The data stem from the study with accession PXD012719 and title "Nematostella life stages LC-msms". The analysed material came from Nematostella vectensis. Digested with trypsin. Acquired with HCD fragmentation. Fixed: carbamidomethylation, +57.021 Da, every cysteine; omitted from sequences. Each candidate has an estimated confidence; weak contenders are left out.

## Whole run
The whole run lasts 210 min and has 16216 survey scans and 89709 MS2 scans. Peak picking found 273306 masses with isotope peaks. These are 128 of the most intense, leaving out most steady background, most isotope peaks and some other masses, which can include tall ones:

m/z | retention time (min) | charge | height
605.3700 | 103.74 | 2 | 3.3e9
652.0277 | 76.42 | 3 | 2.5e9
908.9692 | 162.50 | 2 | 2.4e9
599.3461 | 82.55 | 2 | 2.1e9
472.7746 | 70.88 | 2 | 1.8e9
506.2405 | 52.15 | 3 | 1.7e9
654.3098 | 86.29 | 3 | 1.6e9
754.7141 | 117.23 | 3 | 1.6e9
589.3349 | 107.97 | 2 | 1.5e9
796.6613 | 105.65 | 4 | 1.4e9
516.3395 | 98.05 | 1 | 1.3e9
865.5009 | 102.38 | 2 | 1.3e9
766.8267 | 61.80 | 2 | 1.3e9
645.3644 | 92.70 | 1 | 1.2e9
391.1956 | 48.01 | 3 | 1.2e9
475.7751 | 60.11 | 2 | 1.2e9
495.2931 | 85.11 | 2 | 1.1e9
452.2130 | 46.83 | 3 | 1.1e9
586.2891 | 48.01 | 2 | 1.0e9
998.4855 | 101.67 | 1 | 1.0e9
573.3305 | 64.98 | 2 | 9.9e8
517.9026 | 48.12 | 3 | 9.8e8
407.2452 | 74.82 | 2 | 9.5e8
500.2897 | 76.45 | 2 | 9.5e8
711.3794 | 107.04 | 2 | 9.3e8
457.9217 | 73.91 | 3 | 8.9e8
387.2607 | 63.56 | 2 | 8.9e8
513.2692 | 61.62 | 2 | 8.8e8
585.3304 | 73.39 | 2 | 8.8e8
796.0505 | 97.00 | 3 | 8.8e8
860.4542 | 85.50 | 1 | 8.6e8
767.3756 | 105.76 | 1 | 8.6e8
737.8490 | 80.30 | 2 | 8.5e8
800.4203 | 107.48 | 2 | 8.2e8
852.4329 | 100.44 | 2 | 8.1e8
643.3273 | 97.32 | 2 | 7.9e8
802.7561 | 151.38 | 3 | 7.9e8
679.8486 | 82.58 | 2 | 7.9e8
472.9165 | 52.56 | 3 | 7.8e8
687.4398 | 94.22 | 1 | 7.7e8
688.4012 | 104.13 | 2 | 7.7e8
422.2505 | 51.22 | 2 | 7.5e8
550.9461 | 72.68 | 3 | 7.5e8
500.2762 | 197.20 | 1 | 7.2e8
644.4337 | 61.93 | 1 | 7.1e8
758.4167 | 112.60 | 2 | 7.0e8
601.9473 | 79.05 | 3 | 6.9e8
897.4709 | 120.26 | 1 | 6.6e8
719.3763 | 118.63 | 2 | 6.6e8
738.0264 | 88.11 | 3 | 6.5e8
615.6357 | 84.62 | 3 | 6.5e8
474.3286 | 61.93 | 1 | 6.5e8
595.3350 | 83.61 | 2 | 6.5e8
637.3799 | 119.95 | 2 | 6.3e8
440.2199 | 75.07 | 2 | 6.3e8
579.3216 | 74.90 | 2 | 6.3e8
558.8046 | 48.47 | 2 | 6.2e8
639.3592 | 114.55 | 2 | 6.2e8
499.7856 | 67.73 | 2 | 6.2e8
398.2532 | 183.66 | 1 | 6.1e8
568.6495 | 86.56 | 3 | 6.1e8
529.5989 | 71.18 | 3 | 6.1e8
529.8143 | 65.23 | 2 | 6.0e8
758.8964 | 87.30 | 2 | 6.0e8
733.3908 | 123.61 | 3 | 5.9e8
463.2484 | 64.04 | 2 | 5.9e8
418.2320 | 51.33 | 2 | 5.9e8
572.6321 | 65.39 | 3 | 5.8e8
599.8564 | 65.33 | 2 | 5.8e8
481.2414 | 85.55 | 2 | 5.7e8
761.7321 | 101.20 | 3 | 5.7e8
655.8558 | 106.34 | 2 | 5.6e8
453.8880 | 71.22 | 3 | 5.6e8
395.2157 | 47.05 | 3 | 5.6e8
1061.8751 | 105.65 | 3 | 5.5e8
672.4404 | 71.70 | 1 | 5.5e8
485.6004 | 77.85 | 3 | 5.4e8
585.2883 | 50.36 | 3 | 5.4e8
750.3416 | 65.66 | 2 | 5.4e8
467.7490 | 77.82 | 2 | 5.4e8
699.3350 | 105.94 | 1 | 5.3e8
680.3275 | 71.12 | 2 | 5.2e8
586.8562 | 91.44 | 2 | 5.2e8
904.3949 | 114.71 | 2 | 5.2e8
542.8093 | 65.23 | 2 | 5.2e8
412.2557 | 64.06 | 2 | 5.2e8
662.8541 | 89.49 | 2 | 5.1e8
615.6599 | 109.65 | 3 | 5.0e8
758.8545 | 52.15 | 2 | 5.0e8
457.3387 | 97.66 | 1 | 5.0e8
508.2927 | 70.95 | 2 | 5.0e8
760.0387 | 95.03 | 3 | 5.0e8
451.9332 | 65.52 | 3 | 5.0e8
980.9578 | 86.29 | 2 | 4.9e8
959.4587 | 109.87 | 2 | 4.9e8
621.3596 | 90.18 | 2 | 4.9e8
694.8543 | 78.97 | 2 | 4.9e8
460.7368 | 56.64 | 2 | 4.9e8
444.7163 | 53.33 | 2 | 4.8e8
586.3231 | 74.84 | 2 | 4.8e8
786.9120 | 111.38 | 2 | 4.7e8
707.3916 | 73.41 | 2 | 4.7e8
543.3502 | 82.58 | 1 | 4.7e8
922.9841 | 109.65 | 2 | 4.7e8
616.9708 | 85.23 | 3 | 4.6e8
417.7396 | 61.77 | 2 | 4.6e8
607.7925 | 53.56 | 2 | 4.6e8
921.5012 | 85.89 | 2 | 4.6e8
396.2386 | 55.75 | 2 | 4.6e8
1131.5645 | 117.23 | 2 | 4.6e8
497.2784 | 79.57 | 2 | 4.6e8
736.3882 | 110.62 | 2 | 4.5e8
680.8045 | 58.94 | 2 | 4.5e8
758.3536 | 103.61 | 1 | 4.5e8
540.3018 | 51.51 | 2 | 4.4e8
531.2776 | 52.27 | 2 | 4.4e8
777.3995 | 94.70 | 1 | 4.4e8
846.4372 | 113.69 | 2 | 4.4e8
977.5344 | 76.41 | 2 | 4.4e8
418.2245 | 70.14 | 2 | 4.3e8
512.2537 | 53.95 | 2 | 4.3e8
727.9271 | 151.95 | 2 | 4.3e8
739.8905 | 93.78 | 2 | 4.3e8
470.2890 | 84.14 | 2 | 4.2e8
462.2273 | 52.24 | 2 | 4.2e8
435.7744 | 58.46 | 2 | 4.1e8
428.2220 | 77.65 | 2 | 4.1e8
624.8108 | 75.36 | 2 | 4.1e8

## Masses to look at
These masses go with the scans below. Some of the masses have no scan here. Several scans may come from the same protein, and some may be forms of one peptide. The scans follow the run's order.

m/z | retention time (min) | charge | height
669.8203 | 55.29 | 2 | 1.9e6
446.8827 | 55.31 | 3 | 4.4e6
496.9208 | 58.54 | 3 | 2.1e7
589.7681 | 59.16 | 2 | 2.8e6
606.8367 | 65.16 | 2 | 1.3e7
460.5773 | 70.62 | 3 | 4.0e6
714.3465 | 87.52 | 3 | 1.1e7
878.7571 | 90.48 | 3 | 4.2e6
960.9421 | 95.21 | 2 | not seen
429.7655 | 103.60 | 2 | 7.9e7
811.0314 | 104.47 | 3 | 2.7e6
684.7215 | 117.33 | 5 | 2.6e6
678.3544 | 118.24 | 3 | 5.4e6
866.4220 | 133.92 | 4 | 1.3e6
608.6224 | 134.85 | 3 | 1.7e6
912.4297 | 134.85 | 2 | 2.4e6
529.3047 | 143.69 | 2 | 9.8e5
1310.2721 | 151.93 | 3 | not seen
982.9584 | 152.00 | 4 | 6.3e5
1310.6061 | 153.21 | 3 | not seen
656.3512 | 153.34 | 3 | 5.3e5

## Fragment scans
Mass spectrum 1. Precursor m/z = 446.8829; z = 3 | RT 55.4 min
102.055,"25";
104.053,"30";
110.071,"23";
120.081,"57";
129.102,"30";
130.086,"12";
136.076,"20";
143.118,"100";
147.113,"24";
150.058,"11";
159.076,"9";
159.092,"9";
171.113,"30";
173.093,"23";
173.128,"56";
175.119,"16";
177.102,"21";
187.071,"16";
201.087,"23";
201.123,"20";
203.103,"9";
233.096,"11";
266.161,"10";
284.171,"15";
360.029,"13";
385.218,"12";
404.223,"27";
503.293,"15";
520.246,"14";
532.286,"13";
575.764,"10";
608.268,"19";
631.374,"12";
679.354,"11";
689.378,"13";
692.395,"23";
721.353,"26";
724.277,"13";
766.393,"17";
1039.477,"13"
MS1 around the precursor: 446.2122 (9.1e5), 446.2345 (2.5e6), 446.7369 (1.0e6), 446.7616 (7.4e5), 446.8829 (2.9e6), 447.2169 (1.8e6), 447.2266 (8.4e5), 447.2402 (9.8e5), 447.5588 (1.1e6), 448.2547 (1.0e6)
Best match: VAESGESFFTHK
Estimated probability: 99%
From: Cytochrome P450 (NEMVEDRAFT_v1g233531, A7SRX8)
Assignments:
- 143.118: a2
- 120.081: imm F
- 171.113: b2
- 129.102: y1-H2O
- 102.055: imm E
- 147.113: y1
- 201.087: internal-AE
- 110.071: imm H
- 173.093: internal-AE-CO
- 766.393: y6
- 187.071: internal-GE
- 284.171: y2
- 520.246: y9^2
- 1039.477: y9
- 532.286: y4
- 130.086: y1-NH3
- 385.218: y3
- 679.354: y5
- 575.764: y10-H2O^2
- 266.161: y2-H2O
- 159.076: internal-GE-CO

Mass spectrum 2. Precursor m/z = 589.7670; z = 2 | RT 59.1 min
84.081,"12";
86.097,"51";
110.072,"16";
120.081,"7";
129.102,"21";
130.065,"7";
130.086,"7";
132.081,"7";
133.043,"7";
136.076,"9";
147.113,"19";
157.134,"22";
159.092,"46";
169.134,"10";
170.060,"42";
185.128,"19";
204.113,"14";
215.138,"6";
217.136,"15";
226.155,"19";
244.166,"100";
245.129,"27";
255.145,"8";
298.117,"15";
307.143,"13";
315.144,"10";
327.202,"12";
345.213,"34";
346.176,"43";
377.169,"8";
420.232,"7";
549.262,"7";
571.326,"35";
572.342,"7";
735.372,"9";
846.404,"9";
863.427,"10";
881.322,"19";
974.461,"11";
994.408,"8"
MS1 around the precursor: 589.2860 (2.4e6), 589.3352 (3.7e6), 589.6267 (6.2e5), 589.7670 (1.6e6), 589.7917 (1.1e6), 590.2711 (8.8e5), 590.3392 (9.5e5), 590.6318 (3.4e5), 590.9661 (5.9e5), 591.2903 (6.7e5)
Best match: ALLGCDENMR
Estimated probability: 45%
From: Cytochrome P450 (NEMVEDRAFT_v1g233531, A7SRX8), if the peptide is right
Assignments:
- 86.097: imm L/I
- 157.134: a2
- 881.322: y7
- 185.128: b2
- 994.408: y8
- 133.043: imm C(cam)

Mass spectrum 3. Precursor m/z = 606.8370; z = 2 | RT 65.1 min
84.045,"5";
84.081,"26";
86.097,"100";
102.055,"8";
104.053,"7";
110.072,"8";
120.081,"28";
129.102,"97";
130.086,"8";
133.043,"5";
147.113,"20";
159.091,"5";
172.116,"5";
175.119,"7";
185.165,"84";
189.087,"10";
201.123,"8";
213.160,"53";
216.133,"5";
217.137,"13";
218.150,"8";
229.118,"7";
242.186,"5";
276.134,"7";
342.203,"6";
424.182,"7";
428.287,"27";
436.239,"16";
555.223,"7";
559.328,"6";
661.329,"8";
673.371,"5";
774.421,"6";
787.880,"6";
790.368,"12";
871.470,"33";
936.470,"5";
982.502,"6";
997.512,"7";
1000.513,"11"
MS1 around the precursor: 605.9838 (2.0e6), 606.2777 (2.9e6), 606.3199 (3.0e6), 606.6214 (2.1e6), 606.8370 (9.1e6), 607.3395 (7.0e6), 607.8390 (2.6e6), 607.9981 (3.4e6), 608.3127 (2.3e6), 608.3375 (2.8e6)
Best match: IVEPTNMPIAK
Estimated probability: 99%
From: Beta-ureidopropionase (NEMVEDRAFT_v1g211696, A7SG03)
Assignments:
- 86.097: imm L/I
- 129.102: y1-H2O
- 185.165: a2
- 213.160: b2
- 871.470: y8
- 428.287: y4
- 84.081: imm K-NH3
- 147.113: y1
- 436.239: y8^2
- 1000.513: y9
- 218.150: y2
- 201.123: y2-NH3
- 130.086: y1-NH3
- 102.055: imm E
- 229.118: internal-VE
- 104.053: imm M
- 774.421: y7
- 342.203: b3
- 559.328: y5
- 982.502: y9-H2O
- 84.045: imm E-H2O
- 673.371: y6

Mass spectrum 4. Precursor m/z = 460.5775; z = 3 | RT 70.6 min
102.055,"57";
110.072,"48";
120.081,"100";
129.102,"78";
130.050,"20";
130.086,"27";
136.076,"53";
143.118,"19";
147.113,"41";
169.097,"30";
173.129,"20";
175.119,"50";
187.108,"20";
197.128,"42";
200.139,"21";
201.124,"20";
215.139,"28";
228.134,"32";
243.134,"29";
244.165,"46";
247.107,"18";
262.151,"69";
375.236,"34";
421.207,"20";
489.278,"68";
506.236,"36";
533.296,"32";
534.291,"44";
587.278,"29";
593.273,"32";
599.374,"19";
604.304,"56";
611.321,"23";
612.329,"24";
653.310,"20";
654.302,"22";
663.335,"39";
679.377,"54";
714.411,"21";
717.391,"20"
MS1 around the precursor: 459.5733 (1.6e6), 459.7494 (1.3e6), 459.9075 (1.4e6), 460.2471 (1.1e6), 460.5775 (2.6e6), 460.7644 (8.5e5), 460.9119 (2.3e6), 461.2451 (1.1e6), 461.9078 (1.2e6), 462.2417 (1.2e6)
Best match: KYEIELDNLSR
Estimated probability: 99%
From: Protein kinase domain-containing protein (NEMVEDRAFT_v1g82599, A7RIM4)
Assignments:
- 262.151: y2
- 489.278: y4
- 102.055: imm E
- 604.304: y5
- 136.076: imm Y
- 175.119: y1
- 534.291: b4
- 663.335: b5
- 375.236: y3
- 587.278: y5-NH3
- 717.391: y6
- 421.207: b3

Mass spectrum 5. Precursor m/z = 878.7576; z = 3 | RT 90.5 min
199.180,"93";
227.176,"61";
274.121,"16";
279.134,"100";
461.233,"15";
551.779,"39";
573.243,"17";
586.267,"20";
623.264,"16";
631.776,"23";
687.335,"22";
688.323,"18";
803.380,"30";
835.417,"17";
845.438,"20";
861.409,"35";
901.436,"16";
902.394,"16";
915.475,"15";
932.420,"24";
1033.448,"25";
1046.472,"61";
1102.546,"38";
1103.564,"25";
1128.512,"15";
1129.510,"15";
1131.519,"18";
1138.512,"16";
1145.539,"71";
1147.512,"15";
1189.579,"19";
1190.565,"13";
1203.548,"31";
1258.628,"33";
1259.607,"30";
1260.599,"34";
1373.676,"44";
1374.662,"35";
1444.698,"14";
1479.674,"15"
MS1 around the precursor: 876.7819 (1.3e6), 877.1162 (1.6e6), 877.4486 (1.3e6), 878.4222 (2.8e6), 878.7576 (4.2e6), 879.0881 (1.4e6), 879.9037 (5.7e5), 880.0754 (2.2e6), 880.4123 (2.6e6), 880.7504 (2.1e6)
Best match: LLMDMLNHYQPSSPNQDKELMK at M+2
Estimated probability: 90%
Other possibilities: CPSDKLSLSNCLIVNENDLNAEK at M+1, probability 5%
More than one sequence is compatible with the scan.
From: ADP-ribosylation factor-binding protein GGA1 (NEMVEDRAFT_v1g240781, A7RUG6)
Assignments for the leading candidate:
- 199.180: a2
- 227.176: b2
- 1373.676: y12
- 551.779: y9^2
- 1102.546: y9
- 1258.628: y11-H2O
- 1203.548: y20^2
- 1259.607: b10
- 687.335: y12^2
- 586.267: b5-H2O
- 1189.579: y10
- 1131.519: b9
- 901.436: y15^2
- 1129.510: y19-NH3^2

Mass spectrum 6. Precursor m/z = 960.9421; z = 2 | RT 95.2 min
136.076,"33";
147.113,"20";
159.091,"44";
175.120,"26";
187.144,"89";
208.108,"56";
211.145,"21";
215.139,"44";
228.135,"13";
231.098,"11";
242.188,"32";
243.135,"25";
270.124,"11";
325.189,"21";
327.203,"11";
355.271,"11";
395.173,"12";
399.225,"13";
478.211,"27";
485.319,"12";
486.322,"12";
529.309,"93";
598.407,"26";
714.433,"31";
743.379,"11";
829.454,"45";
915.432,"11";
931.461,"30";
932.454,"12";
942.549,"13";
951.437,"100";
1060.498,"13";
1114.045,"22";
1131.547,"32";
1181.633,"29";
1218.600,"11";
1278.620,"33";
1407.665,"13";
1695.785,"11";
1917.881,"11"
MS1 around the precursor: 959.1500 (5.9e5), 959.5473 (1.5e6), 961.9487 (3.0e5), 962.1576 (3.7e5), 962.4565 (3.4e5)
Best match: QPWTEFAESAEDGPTVR at M+1
Estimated probability: 90%
From: Beta-ureidopropionase (NEMVEDRAFT_v1g211696, A7SG03)
Assignments:
- 951.437: precursor-H2O^2
- 529.309: y5
- 208.108: b2-H2O
- 159.091: imm W
- 1278.620: y12
- 1131.547: y11
- 931.461: y9
- 175.120: y1
- 1407.665: y13
- 1060.498: y10
- 395.173: b3-NH3

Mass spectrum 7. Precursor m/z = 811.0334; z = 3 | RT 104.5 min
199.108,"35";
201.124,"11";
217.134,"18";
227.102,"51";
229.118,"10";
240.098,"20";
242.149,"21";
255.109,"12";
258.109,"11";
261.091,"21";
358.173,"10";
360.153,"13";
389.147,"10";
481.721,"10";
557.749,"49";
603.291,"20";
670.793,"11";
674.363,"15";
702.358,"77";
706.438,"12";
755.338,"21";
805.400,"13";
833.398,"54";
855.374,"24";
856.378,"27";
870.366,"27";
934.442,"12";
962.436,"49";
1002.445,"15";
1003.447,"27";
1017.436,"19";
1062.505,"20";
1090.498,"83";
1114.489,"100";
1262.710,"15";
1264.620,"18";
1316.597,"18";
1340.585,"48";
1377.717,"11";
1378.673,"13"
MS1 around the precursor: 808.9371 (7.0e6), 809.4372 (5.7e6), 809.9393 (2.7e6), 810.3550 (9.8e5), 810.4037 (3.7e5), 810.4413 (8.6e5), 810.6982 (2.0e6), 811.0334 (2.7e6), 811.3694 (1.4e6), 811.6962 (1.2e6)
Best match: DRPSFVMEQPEPFDSMMTSAK at M+1
Estimated probability: 90%
From: Cytochrome P450 (NEMVEDRAFT_v1g233531, A7SRX8)
Assignments:
- 1114.489: y10
- 1090.498: b9
- 702.358: b6
- 833.398: b7
- 227.102: internal-PE
- 557.749: y10^2
- 962.436: b8
- 1340.585: y12
- 199.108: internal-PE-CO
- 870.366: y8
- 261.091: internal-ME
- 755.338: y7
- 1062.505: a9
- 603.291: b5
- 240.098: internal-EQ-H2O
- 1017.436: y9
- 1316.597: b11
- 674.363: a6
- 360.153: internal-PFD
- 805.400: a7
- 255.109: b2-NH3
- 934.442: a8
- 670.793: y12^2
- 258.109: internal-EQ
- 201.124: y2-NH3
- 389.147: internal-MEQ
- 481.721: b8^2

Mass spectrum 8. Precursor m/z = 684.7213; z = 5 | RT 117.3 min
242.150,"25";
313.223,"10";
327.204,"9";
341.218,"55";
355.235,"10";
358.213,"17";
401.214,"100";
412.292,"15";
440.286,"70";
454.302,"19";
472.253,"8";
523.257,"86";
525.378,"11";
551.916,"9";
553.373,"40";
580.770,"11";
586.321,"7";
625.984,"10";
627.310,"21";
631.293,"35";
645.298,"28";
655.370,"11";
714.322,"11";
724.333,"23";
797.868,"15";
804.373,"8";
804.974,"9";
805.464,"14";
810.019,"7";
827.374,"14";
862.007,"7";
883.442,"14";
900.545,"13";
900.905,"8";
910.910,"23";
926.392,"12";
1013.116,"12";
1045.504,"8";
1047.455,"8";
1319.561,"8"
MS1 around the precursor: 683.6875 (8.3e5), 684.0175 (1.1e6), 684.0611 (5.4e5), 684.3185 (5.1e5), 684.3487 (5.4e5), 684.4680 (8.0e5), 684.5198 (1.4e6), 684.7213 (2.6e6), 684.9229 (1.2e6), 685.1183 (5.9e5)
Best match: GLPIFIDAYSMHHDPEFWTDPERFDPER at M+2
Estimated probability: 90%
From: Cytochrome P450 (NEMVEDRAFT_v1g233531, A7SRX8)
Assignments:
- 401.214: y3
- 523.257: y8^2
- 631.293: y10^2
- 645.298: y5-H2O
- 724.333: y11^2
- 910.910: y14^2
- 358.213: internal-PIF
- 797.868: y12^2
- 926.392: y22^3
- 1013.116: y24^3
- 580.770: y9^2
- 1045.504: y8
- 810.019: y19^3
- 586.321: internal-PIFID

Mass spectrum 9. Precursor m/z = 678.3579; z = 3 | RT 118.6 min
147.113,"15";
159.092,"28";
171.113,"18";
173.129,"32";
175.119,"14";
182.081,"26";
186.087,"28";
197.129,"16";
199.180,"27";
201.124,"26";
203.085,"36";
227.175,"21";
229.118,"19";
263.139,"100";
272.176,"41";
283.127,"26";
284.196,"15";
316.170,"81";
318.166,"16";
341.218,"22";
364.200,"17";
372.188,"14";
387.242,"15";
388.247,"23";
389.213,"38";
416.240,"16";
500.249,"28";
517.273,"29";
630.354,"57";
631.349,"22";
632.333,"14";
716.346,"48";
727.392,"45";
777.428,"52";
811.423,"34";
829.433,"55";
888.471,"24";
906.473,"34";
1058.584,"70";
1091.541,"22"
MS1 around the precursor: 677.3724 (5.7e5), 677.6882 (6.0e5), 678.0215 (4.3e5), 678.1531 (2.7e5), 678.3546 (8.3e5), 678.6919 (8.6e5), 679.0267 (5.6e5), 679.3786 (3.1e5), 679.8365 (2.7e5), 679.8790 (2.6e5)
Best match: TPTTSLDLLGQEFLQNQK
Estimated probability: 99%
From: ADP-ribosylation factor-binding protein GGA1 (NEMVEDRAFT_v1g240781, A7RUG6)
Assignments:
- 630.354: y5
- 829.433: b8
- 777.428: y6
- 716.346: b7
- 389.213: y3
- 811.423: b8-H2O
- 906.473: y7
- 517.273: y4
- 500.249: y4-NH3
- 888.471: y7-H2O
- 1091.541: y9
- 171.113: a2
- 284.196: internal-LLG
- 147.113: y1
- 372.188: y3-NH3

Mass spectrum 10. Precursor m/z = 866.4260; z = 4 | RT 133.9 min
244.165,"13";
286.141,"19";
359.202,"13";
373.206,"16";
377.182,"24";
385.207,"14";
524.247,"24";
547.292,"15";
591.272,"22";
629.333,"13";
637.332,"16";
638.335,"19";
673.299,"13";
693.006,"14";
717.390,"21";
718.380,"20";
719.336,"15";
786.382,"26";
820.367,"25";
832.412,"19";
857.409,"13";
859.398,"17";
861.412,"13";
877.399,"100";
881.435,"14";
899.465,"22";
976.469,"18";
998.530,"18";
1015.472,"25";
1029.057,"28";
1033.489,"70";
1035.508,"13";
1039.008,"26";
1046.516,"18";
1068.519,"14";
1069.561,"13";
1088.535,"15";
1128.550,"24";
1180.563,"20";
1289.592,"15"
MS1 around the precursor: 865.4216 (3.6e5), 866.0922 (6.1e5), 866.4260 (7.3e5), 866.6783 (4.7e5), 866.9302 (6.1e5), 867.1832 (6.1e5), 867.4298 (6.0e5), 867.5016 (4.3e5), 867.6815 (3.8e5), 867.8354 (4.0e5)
Best match: unidentified

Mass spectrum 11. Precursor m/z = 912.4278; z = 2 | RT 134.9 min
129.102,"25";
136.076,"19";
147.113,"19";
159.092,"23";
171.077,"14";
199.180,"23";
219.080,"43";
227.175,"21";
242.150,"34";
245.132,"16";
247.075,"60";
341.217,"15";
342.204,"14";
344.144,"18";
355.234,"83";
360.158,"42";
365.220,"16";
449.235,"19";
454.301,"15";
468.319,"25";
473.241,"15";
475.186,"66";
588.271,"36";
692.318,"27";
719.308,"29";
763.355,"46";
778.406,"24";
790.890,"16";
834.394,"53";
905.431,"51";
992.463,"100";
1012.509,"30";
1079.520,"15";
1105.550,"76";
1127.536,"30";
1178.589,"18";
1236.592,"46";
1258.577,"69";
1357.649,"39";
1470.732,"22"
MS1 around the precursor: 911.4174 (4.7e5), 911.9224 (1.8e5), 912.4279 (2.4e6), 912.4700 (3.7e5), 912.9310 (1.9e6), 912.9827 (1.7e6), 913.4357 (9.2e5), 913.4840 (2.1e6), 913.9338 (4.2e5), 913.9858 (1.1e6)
Best match: DMLDLMLSAAANENTSK
Estimated probability: 99%
From: Cytochrome P450 (NEMVEDRAFT_v1g233531, A7SRX8)
Assignments:
- 992.463: y10
- 1105.550: y11
- 475.186: b4
- 247.075: b2
- 834.394: y8
- 905.431: y9
- 1236.592: y12
- 763.355: y7
- 219.080: a2
- 360.158: b3
- 588.271: b5
- 719.308: b6
- 692.318: y6
- 129.102: y1-H2O
- 147.113: y1
- 449.235: y4
- 245.132: internal-ML
- 473.241: internal-MLDL
- 342.204: internal-LDL

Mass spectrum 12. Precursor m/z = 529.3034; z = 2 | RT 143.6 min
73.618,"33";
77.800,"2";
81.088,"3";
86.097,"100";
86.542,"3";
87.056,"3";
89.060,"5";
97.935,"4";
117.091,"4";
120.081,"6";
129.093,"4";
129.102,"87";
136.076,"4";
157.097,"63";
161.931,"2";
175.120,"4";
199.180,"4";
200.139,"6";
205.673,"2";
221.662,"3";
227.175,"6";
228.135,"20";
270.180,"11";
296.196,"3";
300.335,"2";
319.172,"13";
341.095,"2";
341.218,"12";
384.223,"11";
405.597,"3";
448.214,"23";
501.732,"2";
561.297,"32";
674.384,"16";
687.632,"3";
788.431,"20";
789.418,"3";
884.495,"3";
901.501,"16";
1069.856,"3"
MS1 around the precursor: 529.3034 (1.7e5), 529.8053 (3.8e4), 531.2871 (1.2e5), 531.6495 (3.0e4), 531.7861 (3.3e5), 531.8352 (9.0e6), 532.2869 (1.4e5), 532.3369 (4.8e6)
Best match: not identified

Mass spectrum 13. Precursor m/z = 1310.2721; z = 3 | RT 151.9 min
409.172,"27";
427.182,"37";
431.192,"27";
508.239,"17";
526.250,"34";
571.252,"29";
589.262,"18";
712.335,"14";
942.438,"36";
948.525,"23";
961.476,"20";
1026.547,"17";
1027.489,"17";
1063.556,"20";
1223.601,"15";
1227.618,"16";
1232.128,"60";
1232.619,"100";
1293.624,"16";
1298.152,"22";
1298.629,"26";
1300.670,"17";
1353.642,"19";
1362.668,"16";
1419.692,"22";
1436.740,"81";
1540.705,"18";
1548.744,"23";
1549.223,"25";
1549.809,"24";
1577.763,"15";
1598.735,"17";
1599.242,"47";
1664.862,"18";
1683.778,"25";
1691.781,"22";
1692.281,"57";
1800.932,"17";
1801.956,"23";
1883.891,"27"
Best match: EIDSVWTEEDEMPSYDTVHNLPYLDMVISETLR at M+2
Estimated probability: 90%
From: Cytochrome P450 (NEMVEDRAFT_v1g233531, A7SRX8)
Assignments:
- 1436.740: y12
- 1232.128: y21^2
- 1692.281: y28^2
- 1599.242: y27^2
- 427.182: b4-H2O
- 942.438: b8-H2O
- 526.250: b5-H2O
- 1683.778: y28-NH3^2
- 1549.809: y13
- 948.525: y8
- 1419.692: y24^2
- 1063.556: y9
- 1353.642: y23-NH3^2
- 1800.932: y15
- 1223.601: y21-NH3^2
- 712.335: b6-H2O

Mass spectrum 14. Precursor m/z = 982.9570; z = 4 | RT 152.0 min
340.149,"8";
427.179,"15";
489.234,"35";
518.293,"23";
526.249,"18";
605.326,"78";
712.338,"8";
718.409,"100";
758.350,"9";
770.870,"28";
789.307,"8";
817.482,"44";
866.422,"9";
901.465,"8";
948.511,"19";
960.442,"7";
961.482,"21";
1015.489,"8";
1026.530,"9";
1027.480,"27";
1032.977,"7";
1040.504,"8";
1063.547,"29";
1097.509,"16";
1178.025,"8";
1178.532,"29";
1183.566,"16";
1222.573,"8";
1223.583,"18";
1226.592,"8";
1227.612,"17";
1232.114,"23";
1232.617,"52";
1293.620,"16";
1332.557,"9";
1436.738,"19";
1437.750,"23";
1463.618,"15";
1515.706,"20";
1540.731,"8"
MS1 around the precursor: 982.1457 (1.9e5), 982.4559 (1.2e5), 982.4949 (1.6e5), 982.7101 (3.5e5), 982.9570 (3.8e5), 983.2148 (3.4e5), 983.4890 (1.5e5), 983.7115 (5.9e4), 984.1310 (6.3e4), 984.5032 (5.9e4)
Best match: EIDSVWTEEDEMPSYDTVHNLPYLDMVISETLR at M+2
Estimated probability: 65%
Other possibilities: EIDSVWTEEDEMPSYDTVHN[Deamidated]LPYLDMVISETLR at M+1, probability 20%
Deamidation and a 13C precursor both add about 1 Da.
From: Cytochrome P450 (NEMVEDRAFT_v1g233531, A7SRX8)
Assignments for the leading candidate:
- 718.409: y6
- 605.326: y5
- 1232.617: y21^2 iso1
- 817.482: y7
- 489.234: internal-PYLD
- 1063.547: y9
- 1232.114: y21^2
- 518.293: y4
- 1437.750: y12 iso1
- 1436.738: y12
- 948.511: y8
- 526.249: b5-H2O
- 1223.583: y21-NH3^2
- 1183.566: y20^2
- 427.179: b4-H2O
- 340.149: b3-H2O
- 712.338: b6-H2O
- 960.442: b8

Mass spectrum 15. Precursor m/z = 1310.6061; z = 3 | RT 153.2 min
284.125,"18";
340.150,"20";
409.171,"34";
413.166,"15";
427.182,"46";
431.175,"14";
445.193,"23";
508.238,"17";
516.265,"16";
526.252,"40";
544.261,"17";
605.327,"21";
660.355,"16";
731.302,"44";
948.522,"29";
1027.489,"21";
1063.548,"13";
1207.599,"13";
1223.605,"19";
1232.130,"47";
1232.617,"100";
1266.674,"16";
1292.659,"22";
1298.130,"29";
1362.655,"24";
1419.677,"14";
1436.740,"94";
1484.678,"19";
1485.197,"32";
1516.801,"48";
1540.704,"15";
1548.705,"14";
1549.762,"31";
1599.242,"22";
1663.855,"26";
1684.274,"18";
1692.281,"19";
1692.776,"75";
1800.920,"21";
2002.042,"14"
Best match: EIDSVWTEEDEMPSYDTVHNLPYLDMVISETLR at M+3
Estimated probability: 90%
From: Cytochrome P450 (NEMVEDRAFT_v1g233531, A7SRX8)
Assignments:
- 1436.740: y12
- 1692.776: y28^2 iso1
- 1232.130: y21^2
- 427.182: b4-H2O
- 526.252: b5-H2O
- 948.522: y8
- 1663.855: y14
- 445.193: b4
- 1599.242: y27^2
- 605.327: y5
- 1800.920: y15
- 340.150: b3-H2O
- 1692.281: y28^2
- 1223.605: y21-NH3^2
- 544.261: b5
- 516.265: a5
- 1548.705: y26^2
- 1419.677: y24^2
- 1063.548: y9

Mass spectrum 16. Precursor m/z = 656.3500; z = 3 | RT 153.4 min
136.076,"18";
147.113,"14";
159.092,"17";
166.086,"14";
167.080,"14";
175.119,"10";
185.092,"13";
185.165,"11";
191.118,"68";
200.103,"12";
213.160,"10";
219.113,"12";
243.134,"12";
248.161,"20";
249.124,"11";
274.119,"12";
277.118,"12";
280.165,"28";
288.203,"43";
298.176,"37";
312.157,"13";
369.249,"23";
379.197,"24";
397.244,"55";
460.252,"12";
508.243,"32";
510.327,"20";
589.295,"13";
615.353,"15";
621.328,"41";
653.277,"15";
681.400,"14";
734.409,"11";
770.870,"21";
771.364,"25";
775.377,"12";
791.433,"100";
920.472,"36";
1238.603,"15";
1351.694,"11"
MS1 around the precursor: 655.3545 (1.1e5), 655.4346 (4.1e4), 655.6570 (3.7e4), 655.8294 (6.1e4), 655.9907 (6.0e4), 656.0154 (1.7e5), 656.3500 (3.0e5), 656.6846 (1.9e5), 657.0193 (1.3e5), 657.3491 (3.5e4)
Best match: AFPSLVIGNFEGLLEMTK at M+1
Estimated probability: 99%
From: Cytochrome P450 (NEMVEDRAFT_v1g233531, A7SRX8)
Assignments:
- 791.433: y7
- 191.118: a2
- 397.244: internal-PSLV
- 621.328: y5
- 298.176: internal-PSL
- 920.472: y8
- 508.243: y4
- 280.165: internal-PSL-H2O
- 379.197: y3
- 510.327: internal-PSLVI
- 248.161: y2
- 615.353: b6
- 1238.603: y11
- 167.080: internal-PS-H2O
- 147.113: y1
- 185.092: internal-PS
- 277.118: internal-FE
- 243.134: internal-LE
- 219.113: b2
- 1351.694: y12
- 249.124: internal-FE-CO
- 185.165: internal-LV-CO
- 734.409: y6
- 213.160: internal-LV

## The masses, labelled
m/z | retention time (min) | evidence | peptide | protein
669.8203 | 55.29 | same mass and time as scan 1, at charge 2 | VAESGESFFTHK | Cytochrome P450 (A7SRX8)
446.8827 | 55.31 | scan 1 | VAESGESFFTHK | Cytochrome P450 (A7SRX8)
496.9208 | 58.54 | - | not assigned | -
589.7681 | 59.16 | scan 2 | ALLGCDENMR (only a guess) | Cytochrome P450 (A7SRX8), if the peptide is right
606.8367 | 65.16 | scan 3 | IVEPTNMPIAK | Beta-ureidopropionase (A7SG03)
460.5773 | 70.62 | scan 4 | KYEIELDNLSR | Protein kinase domain-containing protein (A7RIM4)
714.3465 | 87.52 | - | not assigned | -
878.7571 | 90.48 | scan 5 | LLMDMLNHYQPSSPNQDKELMK at M+2 | ADP-ribosylation factor-binding protein GGA1 (A7RUG6)
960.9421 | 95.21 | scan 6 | QPWTEFAESAEDGPTVR at M+1 | Beta-ureidopropionase (A7SG03)
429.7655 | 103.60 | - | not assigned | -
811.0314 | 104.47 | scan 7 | DRPSFVMEQPEPFDSMMTSAK at M+1 | Cytochrome P450 (A7SRX8)
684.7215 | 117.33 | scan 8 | GLPIFIDAYSMHHDPEFWTDPERFDPER at M+2 | Cytochrome P450 (A7SRX8)
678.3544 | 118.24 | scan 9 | TPTTSLDLLGQEFLQNQK | ADP-ribosylation factor-binding protein GGA1 (A7RUG6)
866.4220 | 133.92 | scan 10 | not assigned | -
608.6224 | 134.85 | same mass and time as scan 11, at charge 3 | DMLDLMLSAAANENTSK | Cytochrome P450 (A7SRX8)
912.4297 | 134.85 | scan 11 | DMLDLMLSAAANENTSK | Cytochrome P450 (A7SRX8)
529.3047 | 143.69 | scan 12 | not assigned | -
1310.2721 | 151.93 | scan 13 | EIDSVWTEEDEMPSYDTVHNLPYLDMVISETLR at M+2 | Cytochrome P450 (A7SRX8)
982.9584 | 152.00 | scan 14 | EIDSVWTEEDEMPSYDTVHNLPYLDMVISETLR at M+2 (uncertain) | Cytochrome P450 (A7SRX8)
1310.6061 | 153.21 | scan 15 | EIDSVWTEEDEMPSYDTVHNLPYLDMVISETLR at M+3 | Cytochrome P450 (A7SRX8)
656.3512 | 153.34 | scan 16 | AFPSLVIGNFEGLLEMTK at M+1 | Cytochrome P450 (A7SRX8)

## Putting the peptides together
- Scans 1, 7, 8, 11, 13, 14, 15 and 16: 6 peptides of Cytochrome P450 (NEMVEDRAFT_v1g233531, A7SRX8). These scans cover residues 77-97, 138-149, 211-228, 244-260, 306-338 and 364-391 of its 470 residues. Scan 2 may belong here too.
- Scans 3 and 6: 2 peptides of Beta-ureidopropionase (NEMVEDRAFT_v1g211696, A7SG03). These scans cover residues 80-90 and 132-148 of its 359 residues.
- Scans 5 and 9: 2 peptides of ADP-ribosylation factor-binding protein GGA1 (NEMVEDRAFT_v1g240781, A7RUG6). These scans cover residues 226-247 and 491-508 of its 723 residues.